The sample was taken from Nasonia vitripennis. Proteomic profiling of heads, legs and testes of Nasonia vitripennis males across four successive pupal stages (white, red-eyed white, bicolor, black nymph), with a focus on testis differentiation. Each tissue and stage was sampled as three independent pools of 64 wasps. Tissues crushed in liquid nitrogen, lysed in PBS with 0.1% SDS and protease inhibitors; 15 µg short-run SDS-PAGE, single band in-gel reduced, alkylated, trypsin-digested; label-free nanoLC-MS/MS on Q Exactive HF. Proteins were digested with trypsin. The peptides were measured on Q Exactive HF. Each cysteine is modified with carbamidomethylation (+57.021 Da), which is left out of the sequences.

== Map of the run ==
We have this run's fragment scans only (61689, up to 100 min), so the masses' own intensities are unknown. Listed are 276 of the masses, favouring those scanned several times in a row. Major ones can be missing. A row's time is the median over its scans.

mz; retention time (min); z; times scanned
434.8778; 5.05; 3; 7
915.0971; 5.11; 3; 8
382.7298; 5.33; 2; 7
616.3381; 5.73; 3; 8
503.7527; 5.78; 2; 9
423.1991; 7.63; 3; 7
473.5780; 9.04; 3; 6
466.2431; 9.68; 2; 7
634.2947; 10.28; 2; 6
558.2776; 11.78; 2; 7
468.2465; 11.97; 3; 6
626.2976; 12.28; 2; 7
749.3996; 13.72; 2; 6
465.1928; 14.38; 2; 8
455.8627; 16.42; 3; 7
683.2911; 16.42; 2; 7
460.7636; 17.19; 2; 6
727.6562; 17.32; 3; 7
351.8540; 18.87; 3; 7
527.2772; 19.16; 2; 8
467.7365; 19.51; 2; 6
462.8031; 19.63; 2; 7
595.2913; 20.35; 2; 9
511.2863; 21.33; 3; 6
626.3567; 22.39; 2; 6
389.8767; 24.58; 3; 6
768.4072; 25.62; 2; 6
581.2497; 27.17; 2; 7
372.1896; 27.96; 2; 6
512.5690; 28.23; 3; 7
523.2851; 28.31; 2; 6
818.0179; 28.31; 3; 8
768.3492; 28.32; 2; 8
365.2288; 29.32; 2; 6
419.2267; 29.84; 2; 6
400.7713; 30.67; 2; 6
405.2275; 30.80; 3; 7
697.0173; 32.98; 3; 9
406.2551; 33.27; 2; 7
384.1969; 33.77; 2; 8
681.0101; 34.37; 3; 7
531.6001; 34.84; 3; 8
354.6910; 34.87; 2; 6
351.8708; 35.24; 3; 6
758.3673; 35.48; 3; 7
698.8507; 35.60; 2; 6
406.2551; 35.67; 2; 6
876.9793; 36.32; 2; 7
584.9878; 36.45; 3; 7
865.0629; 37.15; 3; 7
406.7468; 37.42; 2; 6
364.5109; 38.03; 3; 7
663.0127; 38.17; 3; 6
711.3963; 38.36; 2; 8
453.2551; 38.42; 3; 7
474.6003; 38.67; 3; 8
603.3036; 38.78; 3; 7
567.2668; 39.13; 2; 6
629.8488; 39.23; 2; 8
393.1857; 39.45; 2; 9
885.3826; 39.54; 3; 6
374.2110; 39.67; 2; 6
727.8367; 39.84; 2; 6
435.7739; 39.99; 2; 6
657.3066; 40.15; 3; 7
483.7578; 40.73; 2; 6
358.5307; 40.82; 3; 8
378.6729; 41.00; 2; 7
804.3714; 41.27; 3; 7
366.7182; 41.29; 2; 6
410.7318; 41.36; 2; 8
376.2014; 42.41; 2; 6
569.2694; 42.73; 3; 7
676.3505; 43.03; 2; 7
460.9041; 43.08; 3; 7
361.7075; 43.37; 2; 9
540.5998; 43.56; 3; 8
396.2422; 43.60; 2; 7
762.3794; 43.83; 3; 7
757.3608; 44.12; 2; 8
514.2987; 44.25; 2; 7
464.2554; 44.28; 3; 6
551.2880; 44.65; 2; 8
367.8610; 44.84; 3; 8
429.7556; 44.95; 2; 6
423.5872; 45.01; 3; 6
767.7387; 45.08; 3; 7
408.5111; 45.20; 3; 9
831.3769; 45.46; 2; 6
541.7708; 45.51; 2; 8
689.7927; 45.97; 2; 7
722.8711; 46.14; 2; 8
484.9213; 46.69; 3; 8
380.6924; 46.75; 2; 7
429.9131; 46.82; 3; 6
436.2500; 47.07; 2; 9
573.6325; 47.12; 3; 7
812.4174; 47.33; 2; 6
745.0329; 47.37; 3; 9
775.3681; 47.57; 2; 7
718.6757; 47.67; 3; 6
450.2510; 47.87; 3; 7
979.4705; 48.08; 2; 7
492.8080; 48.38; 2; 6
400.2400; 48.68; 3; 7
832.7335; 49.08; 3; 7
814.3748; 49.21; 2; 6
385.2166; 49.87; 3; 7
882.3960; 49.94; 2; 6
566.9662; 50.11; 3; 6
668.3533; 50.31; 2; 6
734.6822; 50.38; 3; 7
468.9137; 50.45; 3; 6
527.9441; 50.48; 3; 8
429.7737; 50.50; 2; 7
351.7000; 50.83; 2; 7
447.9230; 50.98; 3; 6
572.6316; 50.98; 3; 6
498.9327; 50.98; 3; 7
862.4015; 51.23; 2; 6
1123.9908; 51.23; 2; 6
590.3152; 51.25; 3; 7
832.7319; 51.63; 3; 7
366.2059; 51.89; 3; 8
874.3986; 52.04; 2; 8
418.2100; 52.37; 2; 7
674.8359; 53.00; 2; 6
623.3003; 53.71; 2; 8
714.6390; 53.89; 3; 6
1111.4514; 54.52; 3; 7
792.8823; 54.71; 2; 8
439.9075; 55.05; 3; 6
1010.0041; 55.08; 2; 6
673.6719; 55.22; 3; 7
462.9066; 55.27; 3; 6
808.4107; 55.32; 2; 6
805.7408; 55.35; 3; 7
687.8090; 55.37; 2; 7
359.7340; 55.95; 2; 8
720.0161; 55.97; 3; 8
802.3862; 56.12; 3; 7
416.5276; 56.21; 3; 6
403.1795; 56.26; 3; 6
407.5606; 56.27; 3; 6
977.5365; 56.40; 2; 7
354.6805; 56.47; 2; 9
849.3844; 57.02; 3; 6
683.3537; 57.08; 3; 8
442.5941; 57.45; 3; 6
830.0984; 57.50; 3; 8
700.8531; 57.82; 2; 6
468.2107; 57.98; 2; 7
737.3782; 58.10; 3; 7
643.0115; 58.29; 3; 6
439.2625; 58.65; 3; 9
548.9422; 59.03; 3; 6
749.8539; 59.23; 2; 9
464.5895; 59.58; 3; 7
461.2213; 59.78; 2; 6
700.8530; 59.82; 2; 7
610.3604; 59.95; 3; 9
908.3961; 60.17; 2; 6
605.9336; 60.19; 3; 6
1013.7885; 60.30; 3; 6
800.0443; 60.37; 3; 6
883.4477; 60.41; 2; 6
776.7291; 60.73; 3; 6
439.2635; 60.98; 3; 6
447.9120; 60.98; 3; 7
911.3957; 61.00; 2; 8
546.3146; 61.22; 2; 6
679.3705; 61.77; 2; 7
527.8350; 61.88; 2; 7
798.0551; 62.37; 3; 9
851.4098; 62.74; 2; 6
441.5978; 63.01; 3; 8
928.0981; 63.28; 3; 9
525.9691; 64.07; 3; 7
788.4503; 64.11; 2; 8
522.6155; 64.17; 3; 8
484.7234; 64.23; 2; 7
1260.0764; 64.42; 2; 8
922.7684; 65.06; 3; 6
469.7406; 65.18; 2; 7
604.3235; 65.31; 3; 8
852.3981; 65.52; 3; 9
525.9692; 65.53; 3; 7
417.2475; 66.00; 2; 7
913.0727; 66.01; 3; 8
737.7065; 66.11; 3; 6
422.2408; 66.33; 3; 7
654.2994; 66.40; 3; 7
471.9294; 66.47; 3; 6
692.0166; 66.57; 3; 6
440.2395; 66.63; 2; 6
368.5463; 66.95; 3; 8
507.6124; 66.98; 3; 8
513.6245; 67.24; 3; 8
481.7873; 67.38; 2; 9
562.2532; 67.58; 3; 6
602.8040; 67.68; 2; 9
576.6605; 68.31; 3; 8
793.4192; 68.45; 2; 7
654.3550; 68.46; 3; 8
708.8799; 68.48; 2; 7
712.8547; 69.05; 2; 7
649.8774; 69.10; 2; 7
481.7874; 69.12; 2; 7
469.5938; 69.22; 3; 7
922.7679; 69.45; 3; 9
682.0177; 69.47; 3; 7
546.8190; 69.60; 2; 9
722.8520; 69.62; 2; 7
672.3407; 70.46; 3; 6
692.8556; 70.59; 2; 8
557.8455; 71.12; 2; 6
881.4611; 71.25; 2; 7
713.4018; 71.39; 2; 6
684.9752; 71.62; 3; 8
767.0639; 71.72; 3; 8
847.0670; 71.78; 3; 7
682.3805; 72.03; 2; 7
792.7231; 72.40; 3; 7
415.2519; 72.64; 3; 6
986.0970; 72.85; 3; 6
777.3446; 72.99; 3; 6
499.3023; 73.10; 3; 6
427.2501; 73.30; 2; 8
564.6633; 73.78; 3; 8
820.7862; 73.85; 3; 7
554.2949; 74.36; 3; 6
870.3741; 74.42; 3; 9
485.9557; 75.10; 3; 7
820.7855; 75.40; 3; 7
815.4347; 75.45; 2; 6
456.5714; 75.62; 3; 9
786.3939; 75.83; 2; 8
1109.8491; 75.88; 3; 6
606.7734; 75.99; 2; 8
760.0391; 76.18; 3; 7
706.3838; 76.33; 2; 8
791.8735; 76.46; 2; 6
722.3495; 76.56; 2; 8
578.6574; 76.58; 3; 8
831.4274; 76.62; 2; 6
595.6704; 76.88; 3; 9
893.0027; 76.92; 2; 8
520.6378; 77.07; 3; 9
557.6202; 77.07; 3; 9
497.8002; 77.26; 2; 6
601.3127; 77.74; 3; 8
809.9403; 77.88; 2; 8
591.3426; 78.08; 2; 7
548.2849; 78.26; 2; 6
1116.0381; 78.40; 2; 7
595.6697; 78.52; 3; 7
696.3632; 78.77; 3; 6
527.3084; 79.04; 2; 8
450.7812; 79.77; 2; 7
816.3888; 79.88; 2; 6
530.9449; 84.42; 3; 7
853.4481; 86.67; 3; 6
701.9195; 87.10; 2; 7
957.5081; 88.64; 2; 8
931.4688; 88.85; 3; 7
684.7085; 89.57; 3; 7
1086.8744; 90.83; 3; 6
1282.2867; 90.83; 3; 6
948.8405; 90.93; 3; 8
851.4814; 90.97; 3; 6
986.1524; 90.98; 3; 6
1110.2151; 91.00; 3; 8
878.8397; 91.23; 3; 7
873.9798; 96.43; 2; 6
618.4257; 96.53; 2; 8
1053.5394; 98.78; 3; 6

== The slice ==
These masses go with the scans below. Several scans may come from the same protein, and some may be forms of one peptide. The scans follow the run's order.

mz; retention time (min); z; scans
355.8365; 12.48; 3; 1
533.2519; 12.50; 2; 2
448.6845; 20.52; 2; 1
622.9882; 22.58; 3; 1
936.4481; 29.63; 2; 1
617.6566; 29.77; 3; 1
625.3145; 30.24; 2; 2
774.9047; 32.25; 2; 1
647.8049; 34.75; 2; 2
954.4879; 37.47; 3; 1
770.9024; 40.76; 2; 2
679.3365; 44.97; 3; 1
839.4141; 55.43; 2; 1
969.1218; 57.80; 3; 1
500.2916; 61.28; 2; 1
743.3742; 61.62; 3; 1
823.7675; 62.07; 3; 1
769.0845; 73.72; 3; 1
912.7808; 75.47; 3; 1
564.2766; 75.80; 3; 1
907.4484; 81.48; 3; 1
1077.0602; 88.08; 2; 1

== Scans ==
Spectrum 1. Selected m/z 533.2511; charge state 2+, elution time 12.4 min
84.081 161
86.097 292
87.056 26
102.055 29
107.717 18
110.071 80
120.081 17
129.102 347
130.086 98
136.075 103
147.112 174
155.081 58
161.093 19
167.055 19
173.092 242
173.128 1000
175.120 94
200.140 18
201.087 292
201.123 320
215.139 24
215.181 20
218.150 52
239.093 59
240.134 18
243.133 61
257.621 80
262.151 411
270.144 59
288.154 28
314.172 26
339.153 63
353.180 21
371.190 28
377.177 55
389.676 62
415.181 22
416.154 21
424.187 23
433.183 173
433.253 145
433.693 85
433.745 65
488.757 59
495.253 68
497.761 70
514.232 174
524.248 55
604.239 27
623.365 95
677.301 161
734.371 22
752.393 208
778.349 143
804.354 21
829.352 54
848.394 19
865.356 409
Possible sequences:
* SLSTYHDSR - 99%
Peak labels:
Imm-L/I 86.097
Imm-H 110.071
Imm-Y 136.075
a2 173.128
y1 175.120
b2 201.123
y4^2+ 257.621
y2 262.151
b3-18 270.144
b3 288.154
y5^2+ 339.153
b4-18 371.190
y3 377.177
y6^2+ 389.676
int(YHD) 416.154
y7-18^2+ 424.187
y4 514.232
parent-18^2+ 524.248
y5 677.301
y6 778.349
b7 804.354

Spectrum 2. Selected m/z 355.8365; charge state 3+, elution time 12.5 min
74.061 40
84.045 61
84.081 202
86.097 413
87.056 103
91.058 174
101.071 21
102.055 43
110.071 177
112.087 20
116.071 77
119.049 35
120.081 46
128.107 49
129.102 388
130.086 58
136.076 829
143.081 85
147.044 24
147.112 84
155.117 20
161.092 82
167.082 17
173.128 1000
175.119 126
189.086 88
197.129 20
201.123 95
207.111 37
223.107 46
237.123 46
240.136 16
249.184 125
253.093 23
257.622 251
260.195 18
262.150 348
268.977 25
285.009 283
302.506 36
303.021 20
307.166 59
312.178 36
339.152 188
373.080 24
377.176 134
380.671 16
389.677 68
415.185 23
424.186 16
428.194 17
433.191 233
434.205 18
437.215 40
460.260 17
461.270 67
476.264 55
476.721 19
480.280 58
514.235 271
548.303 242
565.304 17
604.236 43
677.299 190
The same neutral mass as scan 1, in a different charge state and at about the same time. Recurring here: that scan's y1, y2, y3, y4, y4^2+, y5, y5^2+ and y6^2+.
Possible sequences:
* SLSTYHDSR - 99%
Peak labels:
Imm-T 74.061
Imm-L/I 86.097
Imm-H 110.071
Imm-R-17 112.087
Imm-Y 136.076
int(ST-28) 161.092
a2 173.128
y1 175.119
int(ST) 189.086
b2 201.123
int(HD) 253.093
y4^2+ 257.622
y2 262.150
y5^2+ 339.152
y3 377.176
y6-18^2+ 380.671
y6^2+ 389.677
y7-18^2+ 424.186
y7^2+ 433.191
y4 514.235
y5 677.299

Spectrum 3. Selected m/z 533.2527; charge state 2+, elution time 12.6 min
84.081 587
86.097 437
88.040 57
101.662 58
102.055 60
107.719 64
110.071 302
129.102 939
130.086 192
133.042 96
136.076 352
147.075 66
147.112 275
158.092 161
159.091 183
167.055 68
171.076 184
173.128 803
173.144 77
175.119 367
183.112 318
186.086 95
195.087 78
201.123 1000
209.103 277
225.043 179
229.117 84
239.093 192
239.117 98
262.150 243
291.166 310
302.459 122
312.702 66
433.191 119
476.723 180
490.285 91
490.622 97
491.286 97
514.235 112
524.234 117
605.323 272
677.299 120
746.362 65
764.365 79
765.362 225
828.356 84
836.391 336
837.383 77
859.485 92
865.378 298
The same neutral mass as scan 2, at another charge and at about the same time. The peaks in common include scan 2's b2, y1, y2, y4, y5 and y7^2+.
Possible sequences:
* SLSTYHDSR - 99%
Peak labels:
Imm-L/I 86.097
Imm-D 88.040
Imm-H 110.071
Imm-Y 136.076
y1-17 158.092
a2 173.128
y1 175.119
b2-18 183.112
b2 201.123
y2 262.150
y7^2+ 433.191
y4 514.235
y5 677.299
y7 865.378

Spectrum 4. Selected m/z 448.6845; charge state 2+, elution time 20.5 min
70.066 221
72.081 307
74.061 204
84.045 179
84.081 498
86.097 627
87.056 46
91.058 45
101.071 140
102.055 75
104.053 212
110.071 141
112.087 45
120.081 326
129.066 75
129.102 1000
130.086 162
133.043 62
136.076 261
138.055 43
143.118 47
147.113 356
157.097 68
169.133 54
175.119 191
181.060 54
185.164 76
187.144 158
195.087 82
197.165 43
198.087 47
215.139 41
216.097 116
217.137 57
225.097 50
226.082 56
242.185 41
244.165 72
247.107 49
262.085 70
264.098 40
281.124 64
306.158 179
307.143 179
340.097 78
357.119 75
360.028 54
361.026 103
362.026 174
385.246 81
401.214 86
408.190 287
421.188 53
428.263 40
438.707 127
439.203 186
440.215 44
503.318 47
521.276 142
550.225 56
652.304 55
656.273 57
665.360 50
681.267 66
Possible sequences:
* TNMEDMR - 90%
Peak labels:
a1 74.061
Imm-E-18 84.045
Imm-N 87.056
Imm-E 102.055
Imm-M 104.053
Imm-R-17 112.087
y1 175.119
b2-18 198.087
b2 216.097
y2 306.158
y3 421.188
y4 550.225
y5 681.267

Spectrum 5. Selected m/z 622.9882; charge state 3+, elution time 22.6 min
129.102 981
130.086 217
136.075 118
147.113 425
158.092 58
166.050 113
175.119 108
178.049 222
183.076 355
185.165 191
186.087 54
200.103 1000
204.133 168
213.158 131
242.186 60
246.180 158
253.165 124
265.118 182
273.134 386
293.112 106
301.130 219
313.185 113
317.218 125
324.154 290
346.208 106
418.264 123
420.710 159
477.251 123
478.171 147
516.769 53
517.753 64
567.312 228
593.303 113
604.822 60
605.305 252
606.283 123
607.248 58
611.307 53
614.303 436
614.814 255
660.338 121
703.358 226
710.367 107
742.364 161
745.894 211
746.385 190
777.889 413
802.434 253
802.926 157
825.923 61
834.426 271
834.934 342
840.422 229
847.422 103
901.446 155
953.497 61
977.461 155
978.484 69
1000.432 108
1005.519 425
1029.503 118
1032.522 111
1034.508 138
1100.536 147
Possible sequences:
* AQIAM(+15.99)QSQSHHTLTLGK - 99%
Peak labels:
y1-18 129.102
y1-17 130.086
y1 147.113
b2-17 183.076
b2 200.103
y2 204.133
b3 313.185
y3 317.218
y4 418.264
y11^2+ 604.822
y12-17^2+ 660.338
y13-64^2+ 710.367
y13^2+ 742.364
y14^2+ 777.889
y15-64^2+ 802.434
y15-17^2+ 825.923
y15^2+ 834.426
y15^2+ isotope 834.934
Looks chimeric with: LRPFSNGEAGAK, 2+, precursor 623.83. Ions: y4 346.208, b8 901.446, y10 977.461, b10 1029.503

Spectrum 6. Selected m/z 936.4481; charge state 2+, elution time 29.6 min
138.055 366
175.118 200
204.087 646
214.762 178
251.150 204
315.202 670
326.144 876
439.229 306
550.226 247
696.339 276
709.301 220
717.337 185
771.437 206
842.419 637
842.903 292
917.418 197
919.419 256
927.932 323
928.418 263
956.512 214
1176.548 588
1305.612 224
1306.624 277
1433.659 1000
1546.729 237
Possible sequences:
* STHLQELQQKEDEMR - 99%
Peak labels:
y1 175.118
int(HL) 251.150
b3 326.144
b4 439.229
y4 550.226
b6 696.339
y11^2+ 717.337
y13^2+ 842.419
y7-18 917.418
parent-17^2+ 927.932
y9 1176.548
y10 1305.612
y10 isotope 1306.624
y11 1433.659
y12 1546.729

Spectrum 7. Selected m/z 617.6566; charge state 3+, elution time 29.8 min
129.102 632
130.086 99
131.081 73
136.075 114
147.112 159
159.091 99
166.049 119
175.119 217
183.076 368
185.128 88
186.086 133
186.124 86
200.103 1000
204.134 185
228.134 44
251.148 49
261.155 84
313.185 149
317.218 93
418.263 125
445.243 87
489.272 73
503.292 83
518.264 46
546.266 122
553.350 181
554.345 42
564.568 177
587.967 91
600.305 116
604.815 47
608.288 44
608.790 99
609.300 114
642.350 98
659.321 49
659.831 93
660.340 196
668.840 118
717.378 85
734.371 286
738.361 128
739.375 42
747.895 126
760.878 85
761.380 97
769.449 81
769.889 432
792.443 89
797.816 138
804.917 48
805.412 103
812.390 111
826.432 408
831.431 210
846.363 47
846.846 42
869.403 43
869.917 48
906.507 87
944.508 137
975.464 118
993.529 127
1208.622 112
Against scan 5, the neutral mass is about 15.99 Da lighter. Recurring here: scan 5's b2, b3, y1, y2, y3, y4 and y11^2+. Moved by the same mass, divided by the ion's charge: that scan's y13^2+ to 734.371, y14^2+ to 769.889, y15^2+ to 826.432.
Possible sequences:
* AQIAMQSQSHHTLTLGK - 99%
Peak labels:
y1-18 129.102
y1-17 130.086
y1 147.112
b2-17 183.076
int(IA) 185.128
y2-18 186.124
b2 200.103
y2 204.134
b3 313.185
y3 317.218
y4 418.263
y8-17^2+ 445.243
y11^2+ 604.815
y12-18^2+ 659.831
y12-17^2+ 660.340
y12^2+ 668.840
y13^2+ 734.371
y14-18^2+ 760.878
y14-17^2+ 761.380
y7 769.449
y14^2+ 769.889
y15^2+ 826.432
y8 906.507
y9 993.529
y11 1208.622

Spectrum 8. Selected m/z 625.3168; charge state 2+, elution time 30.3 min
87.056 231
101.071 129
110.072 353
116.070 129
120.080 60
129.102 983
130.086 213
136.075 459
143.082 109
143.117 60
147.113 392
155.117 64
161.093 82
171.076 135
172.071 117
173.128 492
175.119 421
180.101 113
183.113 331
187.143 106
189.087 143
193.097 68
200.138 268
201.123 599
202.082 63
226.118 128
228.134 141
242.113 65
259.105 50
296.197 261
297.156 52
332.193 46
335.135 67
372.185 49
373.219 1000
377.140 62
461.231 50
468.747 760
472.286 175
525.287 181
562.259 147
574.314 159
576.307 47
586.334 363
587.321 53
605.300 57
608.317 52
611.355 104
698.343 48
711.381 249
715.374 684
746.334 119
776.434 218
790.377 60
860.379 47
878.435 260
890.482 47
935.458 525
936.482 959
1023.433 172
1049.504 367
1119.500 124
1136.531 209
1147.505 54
Possible sequences:
* LSNGYENVPTR - 90%
Peak labels:
Imm-N 87.056
Imm-Y 136.075
int(NG) 172.071
a2 173.128
y1 175.119
b2-18 183.113
b2 201.123
int(SN) 202.082
int(SNG) 259.105
b3-18 297.156
int(NGY) 335.135
b4 372.185
y3 373.219
y4 472.286
y5 586.334
y6-17 698.343
y6 715.374
b8-17 860.379
y7 878.435
y8 935.458
y9 1049.504
y10-17 1119.500
y10 1136.531

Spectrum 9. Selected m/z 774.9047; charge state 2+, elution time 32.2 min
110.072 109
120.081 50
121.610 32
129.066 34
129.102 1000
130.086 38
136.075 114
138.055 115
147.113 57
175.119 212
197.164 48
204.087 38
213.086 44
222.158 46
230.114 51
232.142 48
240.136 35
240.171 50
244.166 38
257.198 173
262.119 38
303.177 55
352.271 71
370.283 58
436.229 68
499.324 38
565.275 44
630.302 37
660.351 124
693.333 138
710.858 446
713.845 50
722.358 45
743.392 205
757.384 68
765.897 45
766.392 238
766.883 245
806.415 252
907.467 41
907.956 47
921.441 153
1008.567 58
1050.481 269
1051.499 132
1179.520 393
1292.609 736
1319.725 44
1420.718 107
Possible sequences:
* KKLEEDIQEFNR - 99%
Peak labels:
Imm-F 120.081
y1 175.119
b2-17 240.171
b2 257.198
int(FN) 262.119
b3-18 352.271
b3 370.283
y3 436.229
b4 499.324
y4 565.275
y5 693.333
y11^2+ 710.858
b6 743.392
parent-18^2+ 765.897
parent-17^2+ 766.392
y6 806.415
y7 921.441
y8 1050.481
y9 1179.520
y10 1292.609
y11 1420.718

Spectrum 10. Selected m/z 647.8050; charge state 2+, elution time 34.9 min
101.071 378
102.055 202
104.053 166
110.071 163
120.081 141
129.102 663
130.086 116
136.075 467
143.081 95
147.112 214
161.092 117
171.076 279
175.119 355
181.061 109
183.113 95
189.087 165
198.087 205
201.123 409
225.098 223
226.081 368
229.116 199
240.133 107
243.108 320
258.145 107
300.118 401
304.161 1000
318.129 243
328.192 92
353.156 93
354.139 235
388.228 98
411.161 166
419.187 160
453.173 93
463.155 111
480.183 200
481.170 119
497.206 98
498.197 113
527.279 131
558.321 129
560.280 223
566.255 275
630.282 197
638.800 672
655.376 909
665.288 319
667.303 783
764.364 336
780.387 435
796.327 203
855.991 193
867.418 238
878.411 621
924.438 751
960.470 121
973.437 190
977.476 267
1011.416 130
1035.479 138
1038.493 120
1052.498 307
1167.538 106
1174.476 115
Possible sequences:
* STEVNGFGDNVR - 95%
Peak labels:
Imm-E 102.055
Imm-F 120.081
a2 161.092
b2-18 171.076
y1 175.119
b2 189.087
b3-18 300.118
b3 318.129
y3 388.228
y5 560.280
parent-18^2+ 638.800
y7 764.364
y8 878.411
y9 977.476
Looks chimeric with: QNQGSITFDER, 2+, precursor 647.80. Ions: b2 243.108, y2 304.161, y3 419.187, y4 566.255, y5 667.303, y6 780.387, y7 867.418, y8 924.438, y9 1052.498

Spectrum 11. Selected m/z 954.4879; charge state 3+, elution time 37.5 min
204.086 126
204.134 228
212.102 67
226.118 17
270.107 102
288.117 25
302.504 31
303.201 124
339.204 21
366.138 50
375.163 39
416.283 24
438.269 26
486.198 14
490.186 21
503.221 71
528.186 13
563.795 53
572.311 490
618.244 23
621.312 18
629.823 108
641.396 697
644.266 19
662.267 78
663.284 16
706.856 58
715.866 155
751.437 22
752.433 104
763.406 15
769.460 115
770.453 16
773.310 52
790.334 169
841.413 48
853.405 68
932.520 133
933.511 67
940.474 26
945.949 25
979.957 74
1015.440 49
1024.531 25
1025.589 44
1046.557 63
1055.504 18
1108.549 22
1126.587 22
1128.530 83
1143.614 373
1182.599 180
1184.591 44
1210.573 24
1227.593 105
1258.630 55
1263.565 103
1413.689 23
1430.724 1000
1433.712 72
Possible sequences: unassigned

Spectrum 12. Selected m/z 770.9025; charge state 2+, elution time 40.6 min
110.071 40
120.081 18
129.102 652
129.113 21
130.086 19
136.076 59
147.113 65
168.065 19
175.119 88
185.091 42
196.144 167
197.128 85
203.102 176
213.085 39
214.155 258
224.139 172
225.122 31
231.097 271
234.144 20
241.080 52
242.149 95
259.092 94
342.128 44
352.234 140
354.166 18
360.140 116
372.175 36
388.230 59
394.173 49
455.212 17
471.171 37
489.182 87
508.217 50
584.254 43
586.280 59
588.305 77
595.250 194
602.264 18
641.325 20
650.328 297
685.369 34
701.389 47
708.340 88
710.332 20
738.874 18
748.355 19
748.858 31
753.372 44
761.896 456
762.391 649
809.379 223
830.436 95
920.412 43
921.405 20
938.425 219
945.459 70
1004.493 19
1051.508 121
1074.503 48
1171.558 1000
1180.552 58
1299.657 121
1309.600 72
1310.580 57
Possible sequences:
* QIKPEDEIAEAAAR - 99%
Peak labels:
Imm-R 129.113
y1 175.119
a2 214.155
b2-18 224.139
b2-17 225.122
b2 242.149
int(PED) 342.128
b3-18 352.234
y4 388.230
int(PEDE) 471.171
int(PEDEI) 584.254
y11^2+ 586.280
y6 588.305
y12-18^2+ 641.325
y12^2+ 650.328
y7 701.389
parent-18^2+ 761.896
parent-17^2+ 762.391
y8 830.436
y9 945.459
y10 1074.503
y11 1171.558
y12 1299.657
Looks chimeric with: TEEELETLSNCSK, 2+, precursor 770.35. Ions: y1 147.113, b2 231.097, y2 234.144, b3 360.140, y3 394.173, b4 489.182, y4 508.217, y5 595.250, b5 602.264, y7 809.379, y8 938.425, y9 1051.508, y10 1180.552

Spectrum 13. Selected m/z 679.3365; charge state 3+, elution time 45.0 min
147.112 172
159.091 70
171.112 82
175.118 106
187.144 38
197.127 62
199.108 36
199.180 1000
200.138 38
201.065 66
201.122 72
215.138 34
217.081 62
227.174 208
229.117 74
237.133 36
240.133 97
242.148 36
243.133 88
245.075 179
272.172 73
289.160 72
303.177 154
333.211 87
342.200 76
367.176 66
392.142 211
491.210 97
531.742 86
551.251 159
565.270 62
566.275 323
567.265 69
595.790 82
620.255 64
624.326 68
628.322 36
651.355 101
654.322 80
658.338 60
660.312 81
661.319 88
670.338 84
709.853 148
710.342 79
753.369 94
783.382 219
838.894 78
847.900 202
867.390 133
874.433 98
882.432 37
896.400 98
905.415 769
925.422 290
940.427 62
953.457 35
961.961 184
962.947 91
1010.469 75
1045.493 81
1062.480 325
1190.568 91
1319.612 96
Possible sequences:
* LIDEFVEKHGDEYQSVK - 99%
Peak labels:
y1 147.112
a2 199.180
int(ID-28) 201.122
int(DE-28) 217.081
b2 227.174
int(ID) 229.117
int(DE) 245.075
y3 333.211
b3 342.200
int(DEF) 392.142
int(DEFV) 491.210
y9^2+ 531.742
y10^2+ 595.790
y5 624.326
y11^2+ 660.312
y12^2+ 709.853
y6 753.369
y13^2+ 783.382
y14-18^2+ 838.894
y14^2+ 847.900
y15-18^2+ 896.400
y15^2+ 905.415
y8 925.422
y16^2+ 961.961
y9 1062.480
y10 1190.568
y11 1319.612

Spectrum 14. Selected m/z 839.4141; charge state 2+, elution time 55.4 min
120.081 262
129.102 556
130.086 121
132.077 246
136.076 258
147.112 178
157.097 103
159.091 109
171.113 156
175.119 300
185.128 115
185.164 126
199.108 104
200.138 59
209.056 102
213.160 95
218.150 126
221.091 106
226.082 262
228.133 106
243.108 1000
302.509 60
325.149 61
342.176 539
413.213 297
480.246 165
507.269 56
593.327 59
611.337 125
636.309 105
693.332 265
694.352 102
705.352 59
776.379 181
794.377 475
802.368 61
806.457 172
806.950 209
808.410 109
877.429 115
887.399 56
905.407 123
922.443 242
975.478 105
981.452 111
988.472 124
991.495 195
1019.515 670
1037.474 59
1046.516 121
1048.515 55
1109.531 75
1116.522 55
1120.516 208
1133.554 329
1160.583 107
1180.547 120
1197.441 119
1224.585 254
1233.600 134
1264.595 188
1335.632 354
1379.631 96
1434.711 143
Possible sequences:
* NQVAMNPNNTIFDAK at M+1 - 90%
Peak labels:
Imm-F 120.081
y1-18 129.102
y1-17 130.086
y1 147.112
int(VA) 171.113
y2-18 200.138
y2 218.150
b2-17 226.082
int(QV) 228.133
b2 243.108
b3-17 325.149
b3 342.176
b4 413.213
y4 480.246
y5 593.327
y7 808.410
y9 1019.515
y10-17 1116.522
y10 1133.554
b11-17 1180.547
y11 1264.595
y12 1335.632
y13 1434.711

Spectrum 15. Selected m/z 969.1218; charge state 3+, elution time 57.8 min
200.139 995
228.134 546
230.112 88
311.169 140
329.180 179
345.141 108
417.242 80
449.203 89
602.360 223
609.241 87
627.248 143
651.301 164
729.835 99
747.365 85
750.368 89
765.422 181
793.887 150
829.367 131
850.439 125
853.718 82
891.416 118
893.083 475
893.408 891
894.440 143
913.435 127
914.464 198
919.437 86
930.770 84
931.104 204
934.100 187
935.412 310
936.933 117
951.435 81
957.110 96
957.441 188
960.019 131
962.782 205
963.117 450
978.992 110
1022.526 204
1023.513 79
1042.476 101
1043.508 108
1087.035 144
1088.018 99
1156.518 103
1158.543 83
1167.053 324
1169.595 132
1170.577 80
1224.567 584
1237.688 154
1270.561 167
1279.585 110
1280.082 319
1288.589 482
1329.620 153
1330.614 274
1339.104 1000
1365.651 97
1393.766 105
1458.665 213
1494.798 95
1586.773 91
Possible sequences: no peptide assigned

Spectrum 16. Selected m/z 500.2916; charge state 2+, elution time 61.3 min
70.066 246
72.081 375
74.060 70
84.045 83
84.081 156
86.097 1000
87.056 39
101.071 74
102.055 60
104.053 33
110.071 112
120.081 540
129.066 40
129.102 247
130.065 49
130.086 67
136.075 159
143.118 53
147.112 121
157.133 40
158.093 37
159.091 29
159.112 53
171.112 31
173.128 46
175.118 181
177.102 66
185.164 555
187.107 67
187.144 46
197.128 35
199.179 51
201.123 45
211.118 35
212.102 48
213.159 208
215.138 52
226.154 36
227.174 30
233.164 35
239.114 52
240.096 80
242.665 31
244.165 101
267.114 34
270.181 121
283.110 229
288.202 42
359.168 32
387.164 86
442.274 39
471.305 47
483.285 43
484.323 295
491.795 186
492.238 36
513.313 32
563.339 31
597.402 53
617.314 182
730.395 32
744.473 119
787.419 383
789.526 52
Possible sequences:
* VLGLGQAWR - 99%
Peak labels:
Imm-V 72.081
Imm-Q-17 84.045
Imm-L/I 86.097
Imm-Q 101.071
int(LG-28) 143.118
y1-17 158.093
Imm-W 159.091
int(LG) 171.112
y1 175.118
a2 185.164
b2 213.159
b3 270.181
y5 617.314
y6 730.395
y7 787.419

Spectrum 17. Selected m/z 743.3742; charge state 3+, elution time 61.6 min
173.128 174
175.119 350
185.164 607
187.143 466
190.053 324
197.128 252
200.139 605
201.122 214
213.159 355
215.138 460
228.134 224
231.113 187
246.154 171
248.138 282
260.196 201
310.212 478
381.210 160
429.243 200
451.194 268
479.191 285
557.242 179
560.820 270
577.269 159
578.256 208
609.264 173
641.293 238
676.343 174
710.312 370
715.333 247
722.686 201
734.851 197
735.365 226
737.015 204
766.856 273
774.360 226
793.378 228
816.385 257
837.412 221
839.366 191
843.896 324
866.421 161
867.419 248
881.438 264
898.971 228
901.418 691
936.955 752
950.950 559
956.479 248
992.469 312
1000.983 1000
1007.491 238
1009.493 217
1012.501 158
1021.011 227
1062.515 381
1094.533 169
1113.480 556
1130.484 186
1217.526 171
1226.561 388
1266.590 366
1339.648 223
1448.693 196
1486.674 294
Possible sequences:
* LTIVDTVGYGDQVNKEDSFK - 99%
Peak labels:
a2 187.143
b2-18 197.128
b2 215.138
b3-18 310.212
y3 381.210
y12^2+ 715.333
y6-18 735.365
y14^2+ 793.378
y15^2+ 843.896
y7 867.419
y16^2+ 901.418
y17^2+ 950.950
y18^2+ 1007.491
y9 1094.533
y11 1266.590
y13 1486.674

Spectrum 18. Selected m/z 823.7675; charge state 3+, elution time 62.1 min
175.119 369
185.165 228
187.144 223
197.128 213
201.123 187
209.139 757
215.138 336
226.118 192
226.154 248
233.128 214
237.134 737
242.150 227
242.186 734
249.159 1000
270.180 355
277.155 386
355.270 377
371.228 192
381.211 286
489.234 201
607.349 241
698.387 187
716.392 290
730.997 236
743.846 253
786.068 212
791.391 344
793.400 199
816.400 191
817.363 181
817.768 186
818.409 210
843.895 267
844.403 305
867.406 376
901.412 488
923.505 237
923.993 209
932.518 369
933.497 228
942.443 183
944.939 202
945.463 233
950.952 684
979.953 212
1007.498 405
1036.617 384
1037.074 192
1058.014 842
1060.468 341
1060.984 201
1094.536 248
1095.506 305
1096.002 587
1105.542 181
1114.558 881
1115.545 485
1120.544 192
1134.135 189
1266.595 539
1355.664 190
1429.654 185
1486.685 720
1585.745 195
Compared with scan 17, this peptide measures about 241.18 Da heavier. Shared peaks include that scan's y7, y9, y11, y13, y15^2+, y16^2+, y17^2+ and y18^2+.
Possible sequences:
* LKLTIVDTVGYGDQVNKEDSFK - 99%
Peak labels:
b2 242.186
y2-17 277.155
b3 355.270
y3 381.211
y13^2+ 743.846
y21^3+ 786.068
parent-18^3+ 817.768
y15^2+ 843.895
y15^2+ isotope 844.403
y7 867.406
y16^2+ 901.412
y17-17^2+ 942.443
y17^2+ 950.952
y18^2+ 1007.498
y19^2+ 1058.014
y9 1094.536
y20-18^2+ 1105.542
y20^2+ 1114.558
y11 1266.595
y12 1429.654
y13 1486.685
y14 1585.745

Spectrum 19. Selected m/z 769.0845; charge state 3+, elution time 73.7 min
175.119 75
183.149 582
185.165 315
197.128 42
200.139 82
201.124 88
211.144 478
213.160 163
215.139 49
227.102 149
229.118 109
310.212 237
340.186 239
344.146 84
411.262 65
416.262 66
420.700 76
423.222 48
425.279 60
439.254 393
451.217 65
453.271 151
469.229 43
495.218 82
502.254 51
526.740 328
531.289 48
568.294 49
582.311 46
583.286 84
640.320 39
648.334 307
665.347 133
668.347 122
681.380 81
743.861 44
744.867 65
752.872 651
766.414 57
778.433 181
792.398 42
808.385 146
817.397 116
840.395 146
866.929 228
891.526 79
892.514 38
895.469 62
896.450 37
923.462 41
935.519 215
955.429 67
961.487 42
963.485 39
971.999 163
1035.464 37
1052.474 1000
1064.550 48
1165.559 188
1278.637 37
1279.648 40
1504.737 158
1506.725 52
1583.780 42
Possible sequences:
* VTLSDYLFPGEGPQESLVLLK - 45%
* IDFVLIPDLVEERSVELYR - 5%
Peak labels (first sequence):
b2 201.124
b7 792.398
b14 1504.737

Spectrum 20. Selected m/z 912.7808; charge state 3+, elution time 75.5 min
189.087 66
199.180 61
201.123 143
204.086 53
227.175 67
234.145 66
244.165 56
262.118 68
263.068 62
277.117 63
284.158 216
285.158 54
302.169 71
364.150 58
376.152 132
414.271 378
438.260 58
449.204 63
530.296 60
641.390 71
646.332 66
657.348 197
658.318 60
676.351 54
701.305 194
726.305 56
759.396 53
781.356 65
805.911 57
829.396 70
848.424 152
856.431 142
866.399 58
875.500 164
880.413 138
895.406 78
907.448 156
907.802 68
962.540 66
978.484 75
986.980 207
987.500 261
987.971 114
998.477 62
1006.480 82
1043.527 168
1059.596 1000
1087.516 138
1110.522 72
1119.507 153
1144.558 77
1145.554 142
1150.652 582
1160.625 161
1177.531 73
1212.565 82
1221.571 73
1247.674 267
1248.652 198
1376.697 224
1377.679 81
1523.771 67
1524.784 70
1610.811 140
Possible sequences:
* STLM(+15.99)DSLFNTSFESTPSPHNLPAVK - 99%
Peak labels:
b2 189.087
int(SL) 201.123
int(FN) 262.118
int(M(+15.99)D) 263.068
int(FE) 277.117
b3-18 284.158
b3 302.169
int(SFE) 364.150
int(LM(+15.99)D) 376.152
y4 414.271
y8^2+ 438.260
b4 449.204
y10^2+ 530.296
y6 641.390
y15^2+ 805.911
y16^2+ 856.431
y8 875.500
y9 962.540
y18-17^2+ 978.484
y18^2+ 986.980
y19^2+ 1043.527
y10 1059.596
y21^2+ 1144.558
y11 1160.625
y12 1247.674
y13 1376.697
y14 1523.771
y14 isotope 1524.784
y15 1610.811

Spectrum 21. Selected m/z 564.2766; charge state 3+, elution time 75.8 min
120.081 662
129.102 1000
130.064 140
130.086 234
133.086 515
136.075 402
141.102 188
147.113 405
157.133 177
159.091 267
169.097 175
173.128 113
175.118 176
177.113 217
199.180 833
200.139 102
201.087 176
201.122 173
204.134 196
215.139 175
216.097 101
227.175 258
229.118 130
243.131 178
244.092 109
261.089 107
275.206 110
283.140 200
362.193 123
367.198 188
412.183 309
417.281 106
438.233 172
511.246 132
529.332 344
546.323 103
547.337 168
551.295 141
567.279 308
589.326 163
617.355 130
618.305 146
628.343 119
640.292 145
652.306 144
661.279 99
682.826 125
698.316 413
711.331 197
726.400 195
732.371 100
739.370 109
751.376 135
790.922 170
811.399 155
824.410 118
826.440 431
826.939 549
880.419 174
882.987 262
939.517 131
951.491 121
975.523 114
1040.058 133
Possible sequences:
* FNKDFVEIMEAYGK - 99%
Peak labels:
Imm-F 120.081
y1-18 129.102
y1-17 130.086
Imm-Y 136.075
y1 147.113
y2 204.134
y3 367.198
y4 438.233
y5 567.279
b5 652.306
y6 698.316
b6 751.376
y7 811.399
b7 880.419

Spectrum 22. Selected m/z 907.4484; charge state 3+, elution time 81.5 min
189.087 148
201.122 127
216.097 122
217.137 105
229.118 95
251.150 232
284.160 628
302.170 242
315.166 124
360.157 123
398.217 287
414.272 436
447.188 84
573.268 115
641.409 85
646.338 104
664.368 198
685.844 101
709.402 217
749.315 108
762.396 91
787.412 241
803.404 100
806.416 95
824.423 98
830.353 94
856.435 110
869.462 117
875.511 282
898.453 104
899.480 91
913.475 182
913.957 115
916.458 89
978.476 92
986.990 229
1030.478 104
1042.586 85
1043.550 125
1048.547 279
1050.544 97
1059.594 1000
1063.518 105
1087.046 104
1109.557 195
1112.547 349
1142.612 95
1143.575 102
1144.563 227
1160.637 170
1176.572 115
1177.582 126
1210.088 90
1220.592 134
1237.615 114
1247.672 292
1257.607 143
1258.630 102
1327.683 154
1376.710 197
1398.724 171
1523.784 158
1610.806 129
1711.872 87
Compared with scan 20, this peptide measures about 16.00 Da lighter. The peaks in common include scan 20's y12, y13, y14, y15, y16^2+, y18^2+, y19^2+ and y21^2+.
Possible sequences:
* STLMDSLFNTSFESTPSPHNLPAVK - 99%
Peak labels:
b2 189.087
int(SL) 201.122
int(NT) 216.097
b3-18 284.160
b3 302.170
int(LMD) 360.157
y4 414.272
int(LMDS) 447.188
y6 641.409
y14^2+ 762.396
y16^2+ 856.435
y8 875.511
y18-17^2+ 978.476
y18^2+ 986.990
y19^2+ 1043.550
y10 1059.594
y20^2+ 1087.046
y11-18 1142.612
y21^2+ 1144.563
y11 1160.637
y22^2+ 1210.088
y12 1247.672
y23-18^2+ 1257.607
y13 1376.710
y14 1523.784
y15 1610.806
y16 1711.872

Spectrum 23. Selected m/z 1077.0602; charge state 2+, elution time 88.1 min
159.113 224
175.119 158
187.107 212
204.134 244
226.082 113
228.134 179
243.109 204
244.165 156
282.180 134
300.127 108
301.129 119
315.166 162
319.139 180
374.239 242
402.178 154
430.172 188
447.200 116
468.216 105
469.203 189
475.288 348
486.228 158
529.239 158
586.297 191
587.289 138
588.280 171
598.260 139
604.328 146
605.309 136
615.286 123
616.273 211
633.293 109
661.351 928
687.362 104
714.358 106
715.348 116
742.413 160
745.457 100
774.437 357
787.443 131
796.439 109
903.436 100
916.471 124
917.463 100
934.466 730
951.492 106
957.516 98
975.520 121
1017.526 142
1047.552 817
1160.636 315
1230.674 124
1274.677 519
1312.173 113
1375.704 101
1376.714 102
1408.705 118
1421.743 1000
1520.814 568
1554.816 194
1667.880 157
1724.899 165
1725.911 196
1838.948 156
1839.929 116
Possible sequences:
* SVQNGFVFNILCIGETGLGK - 99%
Peak labels:
a2 159.113
b2 187.107
y2 204.134
int(VQ) 228.134
int(QN) 243.109
b3 315.166
int(NGF) 319.139
y4 374.239
int(QNGF) 447.200
b5-18 468.216
b5-17 469.203
y5 475.288
b5 486.228
y6 604.328
b6-18 615.286
b6-17 616.273
b6 633.293
y7 661.351
b7-18 714.358
y8 774.437
y9 934.466
y10 1047.552
y11 1160.636
y12 1274.677
y13 1421.743
y14 1520.814
y15 1667.880
y16 1724.899
y16 isotope 1725.911
y17 1838.948

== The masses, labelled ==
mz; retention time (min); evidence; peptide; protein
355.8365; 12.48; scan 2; SLSTYHDSR; Septin (A0A7M7Q455)
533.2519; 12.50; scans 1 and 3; SLSTYHDSR; Septin (A0A7M7Q455)
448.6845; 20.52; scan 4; TNMEDMR; Septin (A0A7M7Q455)
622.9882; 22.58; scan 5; AQIAM(+15.99)QSQSHHTLTLGK; Septin (A0A7M7Q455)
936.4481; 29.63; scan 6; STHLQELQQKEDEMR; Septin (A0A7M7Q455)
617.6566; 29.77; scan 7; AQIAMQSQSHHTLTLGK; Septin (A0A7M7Q455)
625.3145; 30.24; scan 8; LSNGYENVPTR; procollagen-lysine 5-dioxygenase (A0A7M7INL5)
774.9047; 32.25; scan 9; KKLEEDIQEFNR; Septin (A0A7M7Q455)
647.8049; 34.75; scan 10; STEVNGFGDNVR; procollagen-lysine 5-dioxygenase (A0A7M7INL5)
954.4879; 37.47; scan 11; not assigned; -
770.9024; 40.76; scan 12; QIKPEDEIAEAAAR; procollagen-lysine 5-dioxygenase (A0A7M7INL5)
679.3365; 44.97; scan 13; LIDEFVEKHGDEYQSVK; procollagen-lysine 5-dioxygenase (A0A7M7INL5)
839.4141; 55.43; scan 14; NQVAMNPNNTIFDAK at M+1; Heat shock 70 kDa protein cognate 4 (A0A7M6UWG2)
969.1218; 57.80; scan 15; not assigned; -
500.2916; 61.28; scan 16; VLGLGQAWR; procollagen-lysine 5-dioxygenase (A0A7M7INL5)
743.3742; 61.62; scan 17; LTIVDTVGYGDQVNKEDSFK; Septin (A0A7M7Q455)
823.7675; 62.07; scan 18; LKLTIVDTVGYGDQVNKEDSFK; Septin (A0A7M7Q455)
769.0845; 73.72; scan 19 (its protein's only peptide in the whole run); VTLSDYLFPGEGPQESLVLLK (only a guess); Protein odr-4 homolog (A0A7M7LJK0), if the peptide is right (rests on one peptide)
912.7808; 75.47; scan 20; STLM(+15.99)DSLFNTSFESTPSPHNLPAVK; Septin (A0A7M7Q455)
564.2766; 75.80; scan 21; FNKDFVEIMEAYGK; procollagen-lysine 5-dioxygenase (A0A7M7INL5)
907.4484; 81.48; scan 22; STLMDSLFNTSFESTPSPHNLPAVK; Septin (A0A7M7Q455)
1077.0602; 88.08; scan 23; SVQNGFVFNILCIGETGLGK; Septin (A0A7M7Q455)

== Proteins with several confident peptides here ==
- Scans 1, 2, 3, 4, 5, 6, 7, 9, 17, 18, 20, 22 and 23: 9 peptides of Septin (A0A7M7Q455). These scans cover residues 37-81, 96-117, 140-148, 282-288, 330-344, 388-399 and 402-418 of its 422 residues.
- Scans 8, 10, 12, 13, 16 and 21: 6 peptides of procollagen-lysine 5-dioxygenase (A0A7M7INL5). These scans cover residues 107-127, 396-426, 628-641 and 652-662 of its 791 residues.